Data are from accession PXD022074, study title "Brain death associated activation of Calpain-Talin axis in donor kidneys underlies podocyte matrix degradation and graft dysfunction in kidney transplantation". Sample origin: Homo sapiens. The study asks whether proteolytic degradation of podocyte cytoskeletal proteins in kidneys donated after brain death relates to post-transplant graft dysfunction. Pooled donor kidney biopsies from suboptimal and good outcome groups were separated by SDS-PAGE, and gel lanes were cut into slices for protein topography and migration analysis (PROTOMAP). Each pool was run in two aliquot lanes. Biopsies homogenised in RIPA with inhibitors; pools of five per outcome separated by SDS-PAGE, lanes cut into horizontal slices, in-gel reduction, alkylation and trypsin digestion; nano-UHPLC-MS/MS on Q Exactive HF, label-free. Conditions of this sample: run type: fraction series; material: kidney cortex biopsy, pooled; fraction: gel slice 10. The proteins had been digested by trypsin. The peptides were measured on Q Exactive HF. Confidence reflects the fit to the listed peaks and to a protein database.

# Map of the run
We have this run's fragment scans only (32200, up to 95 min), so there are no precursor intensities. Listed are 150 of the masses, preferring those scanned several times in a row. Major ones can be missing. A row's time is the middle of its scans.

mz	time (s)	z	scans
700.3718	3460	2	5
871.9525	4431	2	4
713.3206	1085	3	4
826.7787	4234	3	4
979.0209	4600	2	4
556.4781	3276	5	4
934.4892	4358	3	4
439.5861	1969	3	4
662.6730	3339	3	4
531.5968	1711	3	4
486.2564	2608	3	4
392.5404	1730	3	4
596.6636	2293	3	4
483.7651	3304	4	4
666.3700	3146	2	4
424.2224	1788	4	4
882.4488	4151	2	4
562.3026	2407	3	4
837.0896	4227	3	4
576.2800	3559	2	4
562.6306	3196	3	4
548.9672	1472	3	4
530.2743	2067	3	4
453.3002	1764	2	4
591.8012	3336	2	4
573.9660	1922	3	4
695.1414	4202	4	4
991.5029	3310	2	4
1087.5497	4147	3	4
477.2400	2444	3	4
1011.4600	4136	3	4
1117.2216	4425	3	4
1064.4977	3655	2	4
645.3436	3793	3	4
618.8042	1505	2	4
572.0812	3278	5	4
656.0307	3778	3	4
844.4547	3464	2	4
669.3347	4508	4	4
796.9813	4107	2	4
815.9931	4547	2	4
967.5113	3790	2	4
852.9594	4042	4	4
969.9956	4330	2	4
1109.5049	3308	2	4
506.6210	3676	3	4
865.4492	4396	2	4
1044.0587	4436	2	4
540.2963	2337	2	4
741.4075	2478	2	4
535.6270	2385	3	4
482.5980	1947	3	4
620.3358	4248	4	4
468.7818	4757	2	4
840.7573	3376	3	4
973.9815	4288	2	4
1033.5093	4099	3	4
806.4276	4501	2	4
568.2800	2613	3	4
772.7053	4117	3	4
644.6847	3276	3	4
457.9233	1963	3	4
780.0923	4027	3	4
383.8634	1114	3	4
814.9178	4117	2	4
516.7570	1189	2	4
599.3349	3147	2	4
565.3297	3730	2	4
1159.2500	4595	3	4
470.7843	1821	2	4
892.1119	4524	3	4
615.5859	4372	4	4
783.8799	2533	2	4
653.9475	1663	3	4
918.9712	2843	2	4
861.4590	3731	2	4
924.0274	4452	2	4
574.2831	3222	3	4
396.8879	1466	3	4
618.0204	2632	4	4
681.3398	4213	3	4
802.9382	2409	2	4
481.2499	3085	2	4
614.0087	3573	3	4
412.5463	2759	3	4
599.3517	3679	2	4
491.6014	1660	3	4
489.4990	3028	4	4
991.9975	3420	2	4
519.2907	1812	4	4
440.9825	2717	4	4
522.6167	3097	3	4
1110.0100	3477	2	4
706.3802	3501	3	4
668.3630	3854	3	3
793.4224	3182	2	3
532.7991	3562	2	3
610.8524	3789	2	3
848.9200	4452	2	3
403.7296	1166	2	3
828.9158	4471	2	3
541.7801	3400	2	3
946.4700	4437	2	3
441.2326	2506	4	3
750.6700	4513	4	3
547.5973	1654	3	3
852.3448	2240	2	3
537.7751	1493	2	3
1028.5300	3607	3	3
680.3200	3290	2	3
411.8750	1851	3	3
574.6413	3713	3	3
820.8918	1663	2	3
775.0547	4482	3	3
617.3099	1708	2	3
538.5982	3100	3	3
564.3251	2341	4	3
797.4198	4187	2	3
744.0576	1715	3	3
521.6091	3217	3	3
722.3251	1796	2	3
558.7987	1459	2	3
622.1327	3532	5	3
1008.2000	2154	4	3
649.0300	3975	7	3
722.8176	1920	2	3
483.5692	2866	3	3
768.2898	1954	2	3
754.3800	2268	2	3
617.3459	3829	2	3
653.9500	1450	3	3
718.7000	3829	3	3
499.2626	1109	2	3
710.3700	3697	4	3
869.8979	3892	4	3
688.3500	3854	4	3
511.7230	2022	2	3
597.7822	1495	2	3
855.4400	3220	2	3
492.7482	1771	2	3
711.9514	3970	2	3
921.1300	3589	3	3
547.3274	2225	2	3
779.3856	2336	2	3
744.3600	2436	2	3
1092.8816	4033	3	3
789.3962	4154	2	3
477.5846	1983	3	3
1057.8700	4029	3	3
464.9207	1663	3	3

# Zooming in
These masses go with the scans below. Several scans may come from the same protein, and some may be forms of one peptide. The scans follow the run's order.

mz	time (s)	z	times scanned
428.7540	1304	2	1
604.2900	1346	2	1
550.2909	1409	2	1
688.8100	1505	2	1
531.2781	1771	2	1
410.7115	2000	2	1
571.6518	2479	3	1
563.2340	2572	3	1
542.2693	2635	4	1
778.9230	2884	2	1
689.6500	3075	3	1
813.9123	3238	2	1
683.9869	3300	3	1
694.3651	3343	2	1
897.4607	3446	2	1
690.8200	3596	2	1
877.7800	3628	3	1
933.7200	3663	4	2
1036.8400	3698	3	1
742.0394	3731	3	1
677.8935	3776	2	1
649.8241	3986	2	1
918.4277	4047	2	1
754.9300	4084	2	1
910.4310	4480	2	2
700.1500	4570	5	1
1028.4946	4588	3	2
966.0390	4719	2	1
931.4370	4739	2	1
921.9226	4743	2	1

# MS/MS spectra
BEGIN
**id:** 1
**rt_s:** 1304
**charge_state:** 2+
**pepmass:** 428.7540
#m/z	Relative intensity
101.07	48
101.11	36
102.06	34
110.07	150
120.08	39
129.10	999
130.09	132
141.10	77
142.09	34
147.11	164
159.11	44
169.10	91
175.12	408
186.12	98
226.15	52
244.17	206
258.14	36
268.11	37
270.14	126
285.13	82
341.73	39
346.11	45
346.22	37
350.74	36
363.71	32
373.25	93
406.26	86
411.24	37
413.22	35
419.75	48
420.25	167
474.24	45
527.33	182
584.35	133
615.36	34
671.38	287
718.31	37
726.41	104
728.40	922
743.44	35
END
Ranked matches:
- KGSGPAALR - very high
Protein: Mannosyl-oligosaccharide 1,2-alpha-mannosidase IA (MAN1A1, P33908)
Annotated peaks: 101.11 -> a1; 169.10 -> b2-17; 175.12 -> y1; 186.12 -> b2; 419.75 -> prec-18^2+; 527.33 -> y5; 584.35 -> y6; 671.38 -> y7; 728.40 -> y8

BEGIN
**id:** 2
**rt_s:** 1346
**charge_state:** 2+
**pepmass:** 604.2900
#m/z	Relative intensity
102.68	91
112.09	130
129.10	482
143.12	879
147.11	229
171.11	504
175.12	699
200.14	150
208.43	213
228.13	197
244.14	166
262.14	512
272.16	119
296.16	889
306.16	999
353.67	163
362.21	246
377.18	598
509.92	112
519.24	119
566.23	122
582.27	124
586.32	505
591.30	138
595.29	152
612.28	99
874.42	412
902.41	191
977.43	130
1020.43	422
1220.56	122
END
Ranked matches:
- AVTTEDREMR - very high
Protein: Signal peptide peptidase-like 2A (SPPL2A, Q8TCT8)
Annotated peaks: 112.09 -> Imm-R-17; 143.12 -> a2; 171.11 -> b2; 175.12 -> y1; 272.16 -> b3; 306.16 -> y2; 353.67 -> y5^2+; 519.24 -> y8^2+; 591.30 -> y4; 595.29 -> prec-18^2+; 874.42 -> a8; 902.41 -> b8; 1020.43 -> y8-17

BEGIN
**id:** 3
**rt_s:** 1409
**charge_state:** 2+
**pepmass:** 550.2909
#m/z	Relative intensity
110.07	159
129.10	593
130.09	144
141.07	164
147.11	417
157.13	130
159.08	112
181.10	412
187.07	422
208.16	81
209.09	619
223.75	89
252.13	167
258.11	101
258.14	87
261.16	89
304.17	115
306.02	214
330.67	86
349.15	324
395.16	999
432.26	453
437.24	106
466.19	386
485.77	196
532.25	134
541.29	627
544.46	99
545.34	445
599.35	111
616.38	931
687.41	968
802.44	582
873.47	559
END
Ranked matches:
- EPADAAIREK - very high
Protein: Mannosyl-oligosaccharide 1,2-alpha-mannosidase IA (MAN1A1, P33908)
Annotated peaks: 129.10 -> y1-18; 130.09 -> y1-17; 147.11 -> y1; 159.08 -> internal AD-28; 187.07 -> internal AD; 209.09 -> b2-18; 258.11 -> internal ADA; 258.14 -> y2-18; 395.16 -> b4-18; 432.26 -> y3; 437.24 -> y8^2+; 466.19 -> b5-18; 485.77 -> y9^2+; 541.29 -> prec-18^2+; 545.34 -> y4; 599.35 -> y5-17; 616.38 -> y5; 687.41 -> y6; 802.44 -> y7; 873.47 -> y8

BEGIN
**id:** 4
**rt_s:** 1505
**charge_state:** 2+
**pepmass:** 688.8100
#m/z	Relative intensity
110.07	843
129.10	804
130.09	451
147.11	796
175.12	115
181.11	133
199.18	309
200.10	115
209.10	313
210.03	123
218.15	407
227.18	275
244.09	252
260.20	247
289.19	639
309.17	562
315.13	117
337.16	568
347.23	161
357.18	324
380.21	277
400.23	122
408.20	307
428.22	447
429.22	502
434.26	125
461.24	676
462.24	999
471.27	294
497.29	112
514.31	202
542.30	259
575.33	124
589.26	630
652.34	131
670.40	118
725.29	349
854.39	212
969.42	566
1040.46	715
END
Ranked matches: unidentified

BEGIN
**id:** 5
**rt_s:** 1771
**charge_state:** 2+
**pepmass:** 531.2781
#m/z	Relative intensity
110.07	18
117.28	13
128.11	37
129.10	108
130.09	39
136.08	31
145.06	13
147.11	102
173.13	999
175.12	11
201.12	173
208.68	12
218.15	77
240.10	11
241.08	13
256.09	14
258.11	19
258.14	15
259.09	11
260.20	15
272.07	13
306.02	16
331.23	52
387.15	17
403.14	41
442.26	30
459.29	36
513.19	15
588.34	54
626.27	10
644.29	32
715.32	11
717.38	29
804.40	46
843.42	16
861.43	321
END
Ranked matches:
- SLGSEEQIAK - very high
Protein: Peroxisomal acyl-coenzyme A oxidase 2 (ACOX2, Q99424)
Annotated peaks: 129.10 -> y1-18; 130.09 -> y1-17; 145.06 -> internal GS; 147.11 -> y1; 173.13 -> a2; 201.12 -> b2; 218.15 -> y2; 240.10 -> internal EQ-18; 241.08 -> internal EE-18; 258.11 -> internal EQ; 258.14 -> b3; 259.09 -> internal EE; 331.23 -> y3; 387.15 -> internal EEQ; 403.14 -> internal GSEE; 442.26 -> y4-17; 459.29 -> y4; 588.34 -> y5; 717.38 -> y6; 804.40 -> y7; 843.42 -> y8-18; 861.43 -> y8

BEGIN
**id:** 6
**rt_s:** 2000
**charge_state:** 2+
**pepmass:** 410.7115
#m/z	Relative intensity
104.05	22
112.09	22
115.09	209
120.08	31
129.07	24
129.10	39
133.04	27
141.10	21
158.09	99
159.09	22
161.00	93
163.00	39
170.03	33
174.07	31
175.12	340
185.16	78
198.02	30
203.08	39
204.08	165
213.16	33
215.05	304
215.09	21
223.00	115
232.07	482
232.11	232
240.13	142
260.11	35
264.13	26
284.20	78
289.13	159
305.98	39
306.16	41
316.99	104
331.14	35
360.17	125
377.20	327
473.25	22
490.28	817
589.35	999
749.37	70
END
Ranked matches:
- AC[+57.0215]VIAMR - very high
Protein: Peroxisomal acyl-coenzyme A oxidase 2 (ACOX2, Q99424)
Annotated peaks: 104.05 -> Imm-M; 112.09 -> Imm-R-17; 133.04 -> Imm-C(cam); 158.09 -> y1-17; 175.12 -> y1; 185.16 -> internal VI-28; 203.08 -> internal AM; 204.08 -> a2; 213.16 -> internal VI; 232.07 -> b2; 232.11 -> internal C[+57.0215]V-28; 260.11 -> internal C[+57.0215]V; 284.20 -> internal VIA; 289.13 -> y2-17; 306.16 -> y2; 331.14 -> b3; 360.17 -> y3-17; 377.20 -> y3; 473.25 -> y4-17; 490.28 -> y4; 589.35 -> y5; 749.37 -> y6

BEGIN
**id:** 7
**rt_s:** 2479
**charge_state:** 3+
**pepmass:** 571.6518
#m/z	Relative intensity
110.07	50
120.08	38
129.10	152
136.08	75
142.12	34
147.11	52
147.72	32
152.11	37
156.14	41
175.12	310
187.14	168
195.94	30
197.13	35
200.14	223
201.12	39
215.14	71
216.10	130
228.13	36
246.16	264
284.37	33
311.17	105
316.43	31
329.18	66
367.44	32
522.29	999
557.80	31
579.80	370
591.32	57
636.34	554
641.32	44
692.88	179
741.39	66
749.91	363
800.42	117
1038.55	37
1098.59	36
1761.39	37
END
Ranked matches:
- LTNILDGGAQNTALRR - high
Protein: Peroxisomal acyl-coenzyme A oxidase 2 (ACOX2, Q99424)
Annotated peaks: 175.12 -> y1; 187.14 -> a2; 197.13 -> b2-18; 200.14 -> internal NI-28; 215.14 -> b2; 216.10 -> internal TN; 228.13 -> internal NI; 311.17 -> b3-18; 329.18 -> b3; 522.29 -> y10^2+; 579.80 -> y11^2+; 636.34 -> y12^2+; 692.88 -> y13^2+; 741.39 -> y14-17^2+; 749.91 -> y14^2+; 800.42 -> y15^2+

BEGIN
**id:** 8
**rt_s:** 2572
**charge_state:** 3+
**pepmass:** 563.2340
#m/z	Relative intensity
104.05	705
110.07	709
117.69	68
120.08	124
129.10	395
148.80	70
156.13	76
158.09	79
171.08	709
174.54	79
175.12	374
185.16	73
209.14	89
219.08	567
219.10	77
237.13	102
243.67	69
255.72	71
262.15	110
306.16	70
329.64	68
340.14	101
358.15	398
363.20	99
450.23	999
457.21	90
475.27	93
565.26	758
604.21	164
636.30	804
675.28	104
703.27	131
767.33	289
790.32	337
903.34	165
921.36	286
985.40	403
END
Ranked matches:
- DMGYHVSMMADSTSR - very high
Protein: V-type proton ATPase catalytic subunit A (ATP6V1A, P38606)
Annotated peaks: 104.05 -> Imm-M; 110.07 -> Imm-H; 158.09 -> y1-17; 175.12 -> y1; 209.14 -> internal HV-28; 219.08 -> a2; 237.13 -> internal HV; 262.15 -> y2; 358.15 -> internal GYH; 363.20 -> y3; 450.23 -> y4; 565.26 -> y5; 604.21 -> b5; 636.30 -> y6; 703.27 -> b6; 767.33 -> y7; 790.32 -> b7; 903.34 -> b8-18; 921.36 -> b8; 985.40 -> y9

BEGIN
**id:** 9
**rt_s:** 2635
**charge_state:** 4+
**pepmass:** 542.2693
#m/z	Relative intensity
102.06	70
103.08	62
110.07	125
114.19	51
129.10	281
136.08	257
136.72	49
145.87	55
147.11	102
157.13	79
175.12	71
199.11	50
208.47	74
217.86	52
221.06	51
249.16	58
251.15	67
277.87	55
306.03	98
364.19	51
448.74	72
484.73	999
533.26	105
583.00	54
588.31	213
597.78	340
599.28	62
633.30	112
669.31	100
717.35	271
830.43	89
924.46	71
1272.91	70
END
Ranked matches:
- RREEGAPGDPEAALEDNLAR - high
Protein: Mannosyl-oligosaccharide 1,2-alpha-mannosidase IA (MAN1A1, P33908)
Annotated peaks: 102.06 -> Imm-E; 175.12 -> y1; 484.73 -> b9^2+; 533.26 -> b10^2+; 588.31 -> y5; 597.78 -> b11^2+; 633.30 -> b12^2+; 717.35 -> y6; 830.43 -> y7

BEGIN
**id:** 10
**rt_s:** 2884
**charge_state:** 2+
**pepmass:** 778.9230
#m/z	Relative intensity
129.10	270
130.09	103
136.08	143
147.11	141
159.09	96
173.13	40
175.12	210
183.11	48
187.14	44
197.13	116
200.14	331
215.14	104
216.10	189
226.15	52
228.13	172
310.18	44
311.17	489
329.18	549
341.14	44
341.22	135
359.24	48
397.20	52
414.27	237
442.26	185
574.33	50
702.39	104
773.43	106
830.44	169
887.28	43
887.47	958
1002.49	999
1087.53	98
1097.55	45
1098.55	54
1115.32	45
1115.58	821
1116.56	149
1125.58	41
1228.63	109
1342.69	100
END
Compared with scan 7, the neutral mass is about 156.10 Da lighter. Shared peaks include scan 7's b2, b3 and y1.
Ranked matches:
- LTNILDGGAQNTALR - very high
Protein: Peroxisomal acyl-coenzyme A oxidase 2 (ACOX2, Q99424)
Annotated peaks: 175.12 -> y1; 187.14 -> a2; 197.13 -> b2-18; 200.14 -> internal NI-28; 215.14 -> b2; 216.10 -> internal TN; 228.13 -> internal NI; 311.17 -> b3-18; 329.18 -> b3; 341.22 -> internal NIL; 359.24 -> y3; 414.27 -> a4; 442.26 -> b4; 574.33 -> y5; 702.39 -> y6; 773.43 -> y7; 830.44 -> y8; 887.47 -> y9; 1002.49 -> y10; 1097.55 -> b11; 1098.55 -> y11-17; 1115.58 -> y11

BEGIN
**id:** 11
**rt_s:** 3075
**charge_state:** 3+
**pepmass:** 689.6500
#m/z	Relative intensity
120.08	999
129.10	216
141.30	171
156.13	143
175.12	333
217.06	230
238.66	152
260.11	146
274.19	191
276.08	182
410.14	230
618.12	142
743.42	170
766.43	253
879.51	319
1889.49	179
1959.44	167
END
Ranked matches:
- M[+15.9949]DFDQTDN[+0.9840]GFLQLNHVR - low
- M[+15.9949]DFDQTDNGFLQLNHVR selected as M+1 - very low
Deamidation and a 13C precursor both add about 1 Da.
Protein: Peroxisomal acyl-coenzyme A oxidase 2 (ACOX2, Q99424)
Annotated peaks under the best match: 120.08 -> Imm-F; 175.12 -> y1; 274.19 -> y2; 410.14 -> b3; 766.43 -> y6; 879.51 -> y7

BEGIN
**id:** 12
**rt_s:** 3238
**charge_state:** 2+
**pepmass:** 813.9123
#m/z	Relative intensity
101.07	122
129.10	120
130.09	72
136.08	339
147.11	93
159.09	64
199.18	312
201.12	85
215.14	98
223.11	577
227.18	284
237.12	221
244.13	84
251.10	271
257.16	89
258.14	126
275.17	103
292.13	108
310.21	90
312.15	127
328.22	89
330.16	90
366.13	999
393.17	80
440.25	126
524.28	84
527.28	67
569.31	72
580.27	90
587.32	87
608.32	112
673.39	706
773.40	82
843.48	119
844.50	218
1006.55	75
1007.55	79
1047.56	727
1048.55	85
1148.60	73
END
Ranked matches:
- SYDLTPVDKFWQK - very high
Protein: Sec1 family domain-containing protein 1 (SCFD1, Q8WVM8)
Annotated peaks: 101.07 -> Imm-Q; 129.10 -> y1-18; 130.09 -> y1-17; 136.08 -> Imm-Y; 147.11 -> y1; 159.09 -> Imm-W; 215.14 -> internal LT; 223.11 -> a2; 244.13 -> internal DK; 251.10 -> b2; 257.16 -> y2-18; 258.14 -> y2-17; 275.17 -> y2; 312.15 -> internal PVD; 330.16 -> internal DLT; 366.13 -> b3; 440.25 -> internal PVDK; 524.28 -> y8^2+; 580.27 -> b5; 587.32 -> internal PVDKF; 608.32 -> y4; 773.40 -> internal PVDKFW; 1047.56 -> y8; 1148.60 -> y9

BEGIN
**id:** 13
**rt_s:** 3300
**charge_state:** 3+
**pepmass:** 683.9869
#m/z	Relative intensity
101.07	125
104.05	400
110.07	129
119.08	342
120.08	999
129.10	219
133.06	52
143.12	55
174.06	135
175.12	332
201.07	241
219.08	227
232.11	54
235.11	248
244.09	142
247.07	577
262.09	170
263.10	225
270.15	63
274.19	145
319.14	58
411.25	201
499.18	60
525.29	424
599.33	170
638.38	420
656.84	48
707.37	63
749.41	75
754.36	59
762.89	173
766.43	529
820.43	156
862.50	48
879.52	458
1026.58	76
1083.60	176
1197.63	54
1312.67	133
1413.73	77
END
Ranked matches:
- MDFDQTDNGFLQLNHVR - very high
Protein: Peroxisomal acyl-coenzyme A oxidase 2 (ACOX2, Q99424)
Annotated peaks: 101.07 -> Imm-Q; 104.05 -> Imm-M; 110.07 -> Imm-H; 120.08 -> Imm-F; 175.12 -> y1; 219.08 -> a2; 235.11 -> internal DF-28; 244.09 -> internal DQ; 247.07 -> b2; 263.10 -> internal DF; 274.19 -> y2; 319.14 -> internal NGF; 411.25 -> y3; 525.29 -> y4; 599.33 -> y10^2+; 638.38 -> y5; 656.84 -> y11^2+; 707.37 -> y12^2+; 749.41 -> y6-17; 762.89 -> y13-17^2+; 766.43 -> y6; 862.50 -> y7-17; 879.52 -> y7; 1026.58 -> y8; 1083.60 -> y9; 1197.63 -> y10; 1312.67 -> y11; 1413.73 -> y12

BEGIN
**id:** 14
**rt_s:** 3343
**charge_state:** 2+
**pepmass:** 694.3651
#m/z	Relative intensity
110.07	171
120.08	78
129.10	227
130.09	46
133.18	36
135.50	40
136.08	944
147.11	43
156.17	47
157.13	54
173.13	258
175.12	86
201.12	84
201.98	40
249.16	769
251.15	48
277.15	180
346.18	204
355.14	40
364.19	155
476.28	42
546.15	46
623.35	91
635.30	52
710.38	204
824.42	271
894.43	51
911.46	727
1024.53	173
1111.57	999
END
Ranked matches:
- YLSLSNSFTSLR - very high
Protein: Toll-like receptor 3 (TLR3, O15455)
Annotated peaks: 120.08 -> Imm-F; 136.08 -> Imm-Y; 173.13 -> internal LS-28; 175.12 -> y1; 201.12 -> internal LS; 249.16 -> a2; 277.15 -> b2; 346.18 -> b3-18; 364.19 -> b3; 476.28 -> y4; 623.35 -> y5; 710.38 -> y6; 824.42 -> y7; 894.43 -> b8-18; 911.46 -> y8; 1024.53 -> y9; 1111.57 -> y10

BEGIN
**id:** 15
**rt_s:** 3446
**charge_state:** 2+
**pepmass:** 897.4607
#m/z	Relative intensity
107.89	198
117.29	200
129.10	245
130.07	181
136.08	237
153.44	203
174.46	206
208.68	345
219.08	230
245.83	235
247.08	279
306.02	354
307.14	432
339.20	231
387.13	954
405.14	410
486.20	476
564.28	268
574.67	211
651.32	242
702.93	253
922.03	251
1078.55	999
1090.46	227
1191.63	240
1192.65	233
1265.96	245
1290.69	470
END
Ranked matches:
- DMGTVVLGKLESGSIC[+57.0215]K - very high
Protein: Eukaryotic peptide chain release factor GTP-binding subunit ERF3A (GSPT1, P15170)
Annotated peaks: 129.10 -> y1-18; 219.08 -> a2; 247.08 -> b2; 307.14 -> y2; 387.13 -> b4-18; 405.14 -> b4; 486.20 -> b5-18; 564.28 -> y5; 651.32 -> y6; 1078.55 -> y10; 1191.63 -> y11; 1290.69 -> y12

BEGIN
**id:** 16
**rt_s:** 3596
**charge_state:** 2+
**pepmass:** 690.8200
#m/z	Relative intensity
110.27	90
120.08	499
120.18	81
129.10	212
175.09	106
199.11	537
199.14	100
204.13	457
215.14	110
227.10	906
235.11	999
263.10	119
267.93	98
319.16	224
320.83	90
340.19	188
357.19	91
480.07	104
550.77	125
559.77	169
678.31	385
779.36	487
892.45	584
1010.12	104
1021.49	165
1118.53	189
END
Ranked matches:
- DFPELTMEVDGK - very high
Protein: V-type proton ATPase catalytic subunit A (ATP6V1A, P38606)
Annotated peaks: 120.08 -> Imm-F; 129.10 -> y1-18; 199.11 -> internal PE-28; 204.13 -> y2; 215.14 -> internal LT; 227.10 -> internal PE; 235.11 -> a2; 263.10 -> b2; 319.16 -> y3; 340.19 -> internal PEL; 550.77 -> y10-18^2+; 559.77 -> y10^2+; 678.31 -> y6; 779.36 -> y7; 892.45 -> y8; 1021.49 -> y9

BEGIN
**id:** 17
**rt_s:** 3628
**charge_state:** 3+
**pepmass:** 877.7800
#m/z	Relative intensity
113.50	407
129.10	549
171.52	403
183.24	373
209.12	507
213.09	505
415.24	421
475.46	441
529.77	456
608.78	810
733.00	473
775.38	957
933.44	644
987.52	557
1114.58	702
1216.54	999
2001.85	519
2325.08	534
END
Ranked matches:
- TTLDKSLLDIISDPDAGTPEDKMR - low
Protein: Sec1 family domain-containing protein 1 (SCFD1, Q8WVM8), if the peptide is right
Annotated peaks: 608.78 -> y11^2+; 775.38 -> y6; 933.44 -> y8

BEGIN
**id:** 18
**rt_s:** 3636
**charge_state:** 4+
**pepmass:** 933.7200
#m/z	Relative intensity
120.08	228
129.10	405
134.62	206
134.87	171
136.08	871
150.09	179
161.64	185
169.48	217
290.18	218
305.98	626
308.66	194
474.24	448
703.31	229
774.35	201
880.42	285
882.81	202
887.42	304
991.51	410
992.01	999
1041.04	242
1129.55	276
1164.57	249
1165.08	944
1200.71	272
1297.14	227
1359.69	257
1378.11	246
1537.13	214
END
Ranked matches: none found

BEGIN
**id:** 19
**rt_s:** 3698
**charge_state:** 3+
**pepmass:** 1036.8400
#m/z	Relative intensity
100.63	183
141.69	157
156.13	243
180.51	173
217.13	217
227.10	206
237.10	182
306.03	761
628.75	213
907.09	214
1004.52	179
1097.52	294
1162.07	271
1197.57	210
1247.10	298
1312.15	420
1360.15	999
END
Ranked matches:
- GSPFPEVAESVQQELESYRAQEDEVKR selected as M+1 - low
Protein: Sec1 family domain-containing protein 1 (SCFD1, Q8WVM8), if the peptide is right
Annotated peaks: 1097.52 -> y18^2+; 1197.57 -> y20^2+; 1247.10 -> y21^2+; 1360.15 -> y23^2+

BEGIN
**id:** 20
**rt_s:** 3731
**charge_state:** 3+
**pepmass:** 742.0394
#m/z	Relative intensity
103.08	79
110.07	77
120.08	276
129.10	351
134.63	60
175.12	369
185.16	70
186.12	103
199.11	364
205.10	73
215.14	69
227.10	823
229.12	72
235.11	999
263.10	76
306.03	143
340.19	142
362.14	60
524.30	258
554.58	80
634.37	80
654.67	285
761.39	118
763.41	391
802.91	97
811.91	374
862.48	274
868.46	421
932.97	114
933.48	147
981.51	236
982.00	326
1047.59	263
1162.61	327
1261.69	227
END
Compared with scan 16, the neutral mass is about 843.47 Da heavier. The peaks in common include that scan's b2. Shifted by that mass, divided by the ion's charge: that scan's y2 to 1047.59 (y9 here), y3 to 1162.61 (y10 here), y10^2+ to 981.51 (y17^2+ here).
Ranked matches:
- DFPELTMEVDGKVESIMKR - very high
Protein: V-type proton ATPase catalytic subunit A (ATP6V1A, P38606)
Annotated peaks: 120.08 -> Imm-F; 175.12 -> y1; 186.12 -> internal GK; 199.11 -> internal PE-28; 215.14 -> internal LT; 227.10 -> internal PE; 229.12 -> internal EV; 235.11 -> a2; 263.10 -> b2; 340.19 -> internal PEL; 362.14 -> internal TME; 524.30 -> y9^2+; 634.37 -> y5; 654.67 -> y17^3+; 761.39 -> y13^2+; 763.41 -> y6; 802.91 -> y14-18^2+; 811.91 -> y14^2+; 862.48 -> y7; 868.46 -> y15^2+; 932.97 -> y16^2+; 933.48 -> y16^2+ M+1; 981.51 -> y17^2+; 982.00 -> y17^2+ M+1; 1047.59 -> y9; 1162.61 -> y10; 1261.69 -> y11

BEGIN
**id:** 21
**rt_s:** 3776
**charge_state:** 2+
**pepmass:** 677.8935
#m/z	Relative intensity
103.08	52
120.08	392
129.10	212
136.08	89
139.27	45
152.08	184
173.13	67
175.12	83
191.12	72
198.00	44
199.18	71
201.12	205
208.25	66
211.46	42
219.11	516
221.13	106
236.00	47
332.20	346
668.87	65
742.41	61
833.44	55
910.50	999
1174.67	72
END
Ranked matches:
- FALIPAPELVER - high
Protein: Kelch-like protein 14 (KLHL14, Q9P2G3)
Annotated peaks: 120.08 -> Imm-F; 175.12 -> y1; 191.12 -> a2; 219.11 -> b2; 332.20 -> b3; 742.41 -> y6; 910.50 -> y8

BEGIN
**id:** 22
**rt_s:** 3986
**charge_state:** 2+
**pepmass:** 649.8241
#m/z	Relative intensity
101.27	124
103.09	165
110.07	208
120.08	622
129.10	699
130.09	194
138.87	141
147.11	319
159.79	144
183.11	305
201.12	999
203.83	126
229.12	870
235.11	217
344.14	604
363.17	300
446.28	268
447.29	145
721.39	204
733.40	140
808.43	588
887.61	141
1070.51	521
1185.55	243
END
Ranked matches:
- IDDFSFQWLK - very high
Protein: Toll-like receptor 3 (TLR3, O15455)
Annotated peaks: 120.08 -> Imm-F; 129.10 -> y1-18; 130.09 -> y1-17; 147.11 -> y1; 201.12 -> a2; 229.12 -> b2; 235.11 -> internal FS; 344.14 -> b3; 363.17 -> internal SFQ; 446.28 -> y3; 721.39 -> y5; 808.43 -> y6; 1070.51 -> y8; 1185.55 -> y9

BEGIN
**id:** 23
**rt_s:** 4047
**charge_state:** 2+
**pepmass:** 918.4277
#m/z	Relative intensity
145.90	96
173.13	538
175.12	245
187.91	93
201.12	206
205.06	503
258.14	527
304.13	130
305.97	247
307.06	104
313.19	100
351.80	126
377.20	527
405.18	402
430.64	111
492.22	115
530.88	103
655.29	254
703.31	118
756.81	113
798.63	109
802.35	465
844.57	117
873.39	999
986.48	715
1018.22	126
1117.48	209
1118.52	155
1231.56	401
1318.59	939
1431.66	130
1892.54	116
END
Ranked matches:
- TVGM[+15.9949]LSNMIAFYDMAR - very high
Protein: V-type proton ATPase catalytic subunit A (ATP6V1A, P38606)
Annotated peaks: 173.13 -> a2; 175.12 -> y1; 201.12 -> b2; 205.06 -> internal GM[+15.9949]; 258.14 -> b3; 304.13 -> internal VGM[+15.9949]; 377.20 -> y3; 405.18 -> b4; 492.22 -> y4; 655.29 -> y5; 802.35 -> y6; 873.39 -> y7; 986.48 -> y8; 1231.56 -> y10; 1318.59 -> y11; 1431.66 -> y12

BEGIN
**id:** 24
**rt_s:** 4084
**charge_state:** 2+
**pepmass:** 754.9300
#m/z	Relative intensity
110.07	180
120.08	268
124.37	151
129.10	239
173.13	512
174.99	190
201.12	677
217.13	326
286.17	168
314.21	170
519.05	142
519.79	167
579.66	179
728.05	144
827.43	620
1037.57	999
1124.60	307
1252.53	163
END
Ranked matches:
- SILASPLGFYTALR - high
Protein: Transforming growth factor beta activator LRRC32 (LRRC32, Q14392)
Annotated peaks: 120.08 -> Imm-F; 173.13 -> a2; 201.12 -> b2; 314.21 -> b3; 827.43 -> y7; 1037.57 -> y9; 1124.60 -> y10

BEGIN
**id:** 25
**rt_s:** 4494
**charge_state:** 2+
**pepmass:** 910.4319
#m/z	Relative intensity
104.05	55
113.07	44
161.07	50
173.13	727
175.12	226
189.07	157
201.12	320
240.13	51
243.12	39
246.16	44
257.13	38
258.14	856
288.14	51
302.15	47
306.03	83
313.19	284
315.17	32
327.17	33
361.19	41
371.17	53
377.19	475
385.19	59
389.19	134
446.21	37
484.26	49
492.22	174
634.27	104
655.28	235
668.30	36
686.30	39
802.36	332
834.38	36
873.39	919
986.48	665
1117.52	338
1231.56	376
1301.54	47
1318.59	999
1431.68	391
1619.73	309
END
Against scan 23, this peptide measures about 15.99 Da lighter. The peaks in common include that scan's y4, y5, y6, y7, y8, y10, y11 and y12. Shifted by that mass: that scan's b4 to 389.19.
Ranked matches:
- TVGMLSNMIAFYDMAR - very high
Protein: V-type proton ATPase catalytic subunit A (ATP6V1A, P38606)
Annotated peaks: 104.05 -> Imm-M; 161.07 -> internal GM-28; 173.13 -> a2; 175.12 -> y1; 189.07 -> internal GM; 201.12 -> b2; 240.13 -> b3-18; 246.16 -> y2; 258.14 -> b3; 288.14 -> internal VGM; 302.15 -> internal GML; 315.17 -> internal LSN; 361.19 -> a4; 371.17 -> b4-18; 377.19 -> y3; 389.19 -> b4; 446.21 -> internal MLSN; 484.26 -> b5-18; 492.22 -> y4; 655.28 -> y5; 802.36 -> y6; 834.38 -> b8; 873.39 -> y7; 986.48 -> y8; 1117.52 -> y9; 1231.56 -> y10; 1318.59 -> y11; 1431.68 -> y12; 1619.73 -> y14

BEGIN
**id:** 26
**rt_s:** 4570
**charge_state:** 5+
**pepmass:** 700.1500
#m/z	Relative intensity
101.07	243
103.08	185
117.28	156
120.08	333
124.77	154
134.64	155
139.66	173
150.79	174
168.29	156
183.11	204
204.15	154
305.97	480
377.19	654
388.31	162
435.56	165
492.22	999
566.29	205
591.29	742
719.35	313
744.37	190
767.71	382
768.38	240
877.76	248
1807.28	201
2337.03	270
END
Ranked matches:
- LC[+57.0215]DLHAIHGILTNSGDFLHDAFLSGAQVDMAR selected as M+2 - low
Protein: Peroxisomal acyl-coenzyme A oxidase 2 (ACOX2, Q99424), if the peptide is right
Annotated peaks: 101.07 -> Imm-Q; 120.08 -> Imm-F; 377.19 -> y3; 492.22 -> y4; 591.29 -> y5; 719.35 -> y6; 767.71 -> b21^3+

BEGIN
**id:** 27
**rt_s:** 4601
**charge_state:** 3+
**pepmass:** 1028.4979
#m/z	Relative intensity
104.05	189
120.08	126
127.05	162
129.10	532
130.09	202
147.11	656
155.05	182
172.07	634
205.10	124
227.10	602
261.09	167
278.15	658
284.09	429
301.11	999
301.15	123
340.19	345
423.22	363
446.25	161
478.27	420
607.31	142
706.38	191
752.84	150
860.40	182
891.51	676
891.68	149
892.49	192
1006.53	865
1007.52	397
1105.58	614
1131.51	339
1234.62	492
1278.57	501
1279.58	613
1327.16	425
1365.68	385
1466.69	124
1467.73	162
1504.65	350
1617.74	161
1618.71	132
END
Ranked matches:
- GNEMSEVLRDFPELTMEVDGKVESIMK - very high
Protein: V-type proton ATPase catalytic subunit A (ATP6V1A, P38606)
Annotated peaks: 104.05 -> Imm-M; 120.08 -> Imm-F; 129.10 -> y1-18; 130.09 -> y1-17; 147.11 -> y1; 155.05 -> b2-17; 172.07 -> b2; 227.10 -> internal PE; 261.09 -> internal EM; 278.15 -> y2; 284.09 -> b3-17; 301.11 -> b3; 301.15 -> internal DGK; 340.19 -> internal PEL; 446.25 -> y8^2+; 478.27 -> y4; 607.31 -> y5; 706.38 -> y6; 752.84 -> b13^2+; 891.51 -> y8; 1006.53 -> y9; 1105.58 -> y10; 1131.51 -> b10; 1234.62 -> y11; 1278.57 -> b11; 1279.58 -> b11 M+1; 1365.68 -> y12; 1504.65 -> b13; 1617.74 -> b14

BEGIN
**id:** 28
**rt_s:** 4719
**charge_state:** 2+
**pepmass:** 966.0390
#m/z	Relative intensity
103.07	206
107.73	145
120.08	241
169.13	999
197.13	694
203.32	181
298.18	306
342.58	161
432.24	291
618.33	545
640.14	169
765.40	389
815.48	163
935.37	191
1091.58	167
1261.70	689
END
Ranked matches:
- PVTSATLGIVQVFWGLDK - high
Protein: V-type proton ATPase catalytic subunit A (ATP6V1A, P38606)
Annotated peaks: 120.08 -> Imm-F; 169.13 -> a2; 197.13 -> b2; 298.18 -> b3; 432.24 -> y4; 618.33 -> y5; 765.40 -> y6; 1091.58 -> y9; 1261.70 -> y11

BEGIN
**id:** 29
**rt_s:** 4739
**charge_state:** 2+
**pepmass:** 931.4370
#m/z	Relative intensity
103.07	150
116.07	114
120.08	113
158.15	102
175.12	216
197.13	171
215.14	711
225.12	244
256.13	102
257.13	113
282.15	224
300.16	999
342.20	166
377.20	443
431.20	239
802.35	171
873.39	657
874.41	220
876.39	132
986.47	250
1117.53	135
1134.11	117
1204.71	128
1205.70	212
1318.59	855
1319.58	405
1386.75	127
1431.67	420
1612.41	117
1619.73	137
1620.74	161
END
Compared with scan 25, this peptide measures about 42.01 Da heavier. The peaks in common include that scan's y3, y6, y7, y8, y9, y11, y12 and y14. Shifted by that mass: scan 25's b3 to 300.16, b4 to 431.20, b8 to 876.39.
Ranked matches:
- [+42.0106]-TVGMLSNMIAFYDMAR - high
Protein: V-type proton ATPase catalytic subunit A (ATP6V1A, P38606)
Annotated peaks: 116.07 -> a1; 120.08 -> Imm-F; 175.12 -> y1; 215.14 -> a2; 225.12 -> b2-18; 282.15 -> b3-18; 300.16 -> b3; 377.20 -> y3; 431.20 -> b4; 802.35 -> y6; 873.39 -> y7; 876.39 -> b8; 986.47 -> y8; 1117.53 -> y9; 1318.59 -> y11; 1431.67 -> y12; 1619.73 -> y14; 1620.74 -> y14 M+1

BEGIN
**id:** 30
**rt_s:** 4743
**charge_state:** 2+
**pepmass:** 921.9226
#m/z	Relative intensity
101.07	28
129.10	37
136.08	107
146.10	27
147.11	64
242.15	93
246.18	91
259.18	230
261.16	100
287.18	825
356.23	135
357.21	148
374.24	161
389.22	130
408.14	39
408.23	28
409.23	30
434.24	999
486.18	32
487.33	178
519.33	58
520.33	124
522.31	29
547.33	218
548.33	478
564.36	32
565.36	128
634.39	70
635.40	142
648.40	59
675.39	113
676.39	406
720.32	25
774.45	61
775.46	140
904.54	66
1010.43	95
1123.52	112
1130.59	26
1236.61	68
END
Ranked matches:
- [+42.0106]-SDYAQLLEDMQNAFR - very low
Protein: V-type proton ATPase catalytic subunit A (ATP6V1A, P38606), if the peptide is right
Annotated peaks: 101.07 -> Imm-Q; 136.08 -> Imm-Y; 408.14 -> b3; 720.32 -> b6; 1010.43 -> y8; 1123.52 -> y9; 1236.61 -> y10

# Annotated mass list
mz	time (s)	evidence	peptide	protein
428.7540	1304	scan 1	KGSGPAALR	MAN1A1
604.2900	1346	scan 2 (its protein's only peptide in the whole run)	AVTTEDREMR	SPPL2A (rests on one peptide)
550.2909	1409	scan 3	EPADAAIREK	MAN1A1
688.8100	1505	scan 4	not assigned	-
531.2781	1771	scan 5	SLGSEEQIAK	ACOX2
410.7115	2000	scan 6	AC[+57.0215]VIAMR	ACOX2
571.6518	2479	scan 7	LTNILDGGAQNTALRR	ACOX2
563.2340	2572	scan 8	DMGYHVSMMADSTSR	ATP6V1A
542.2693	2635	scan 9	RREEGAPGDPEAALEDNLAR	MAN1A1
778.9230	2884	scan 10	LTNILDGGAQNTALR	ACOX2
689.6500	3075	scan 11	M[+15.9949]DFDQTDN[+0.9840]GFLQLNHVR (uncertain)	ACOX2
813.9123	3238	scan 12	SYDLTPVDKFWQK	SCFD1
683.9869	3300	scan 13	MDFDQTDNGFLQLNHVR	ACOX2
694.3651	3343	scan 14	YLSLSNSFTSLR	TLR3
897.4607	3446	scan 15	DMGTVVLGKLESGSIC[+57.0215]K	GSPT1
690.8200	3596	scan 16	DFPELTMEVDGK	ATP6V1A
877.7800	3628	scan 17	TTLDKSLLDIISDPDAGTPEDKMR (uncertain)	SCFD1, if the peptide is right
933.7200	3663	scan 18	not assigned	-
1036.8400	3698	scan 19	GSPFPEVAESVQQELESYRAQEDEVKR selected as M+1 (uncertain)	SCFD1, if the peptide is right
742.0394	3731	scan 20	DFPELTMEVDGKVESIMKR	ATP6V1A
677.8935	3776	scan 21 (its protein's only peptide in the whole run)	FALIPAPELVER	KLHL14 (rests on one peptide)
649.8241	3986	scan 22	IDDFSFQWLK	TLR3
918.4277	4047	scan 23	TVGM[+15.9949]LSNMIAFYDMAR	ATP6V1A
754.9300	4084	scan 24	SILASPLGFYTALR	LRRC32
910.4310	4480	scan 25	TVGMLSNMIAFYDMAR	ATP6V1A
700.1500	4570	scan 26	LC[+57.0215]DLHAIHGILTNSGDFLHDAFLSGAQVDMAR selected as M+2 (uncertain)	ACOX2, if the peptide is right
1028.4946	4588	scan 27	GNEMSEVLRDFPELTMEVDGKVESIMK	ATP6V1A
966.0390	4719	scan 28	PVTSATLGIVQVFWGLDK	ATP6V1A
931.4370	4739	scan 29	[+42.0106]-TVGMLSNMIAFYDMAR	ATP6V1A
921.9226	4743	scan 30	[+42.0106]-SDYAQLLEDMQNAFR (only a guess)	ATP6V1A, if the peptide is right

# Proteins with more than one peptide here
- Scans 1, 3 and 9: 3 peptides of Mannosyl-oligosaccharide 1,2-alpha-mannosidase IA (MAN1A1, P33908). These scans cover residues 29-37, 104-123 and 186-195 of its 653 residues.
- Scans 5, 6, 7, 10, 11 and 13: 5 peptides of Peroxisomal acyl-coenzyme A oxidase 2 (ACOX2, Q99424). These scans cover residues 36-51, 128-137, 245-261 and 312-318 of its 681 residues. Scan 26 may belong here too.
- Scans 8, 16, 20, 23, 25, 27, 28 and 29: 6 peptides of V-type proton ATPase catalytic subunit A (ATP6V1A, P38606). These scans cover residues 281-308, 339-353, 420-437 and 537-552 of its 617 residues. Scan 30 may belong here too.
- Scans 14 and 22: 2 peptides of Toll-like receptor 3 (TLR3, O15455). These scans cover residues 346-355 and 383-394 of its 904 residues.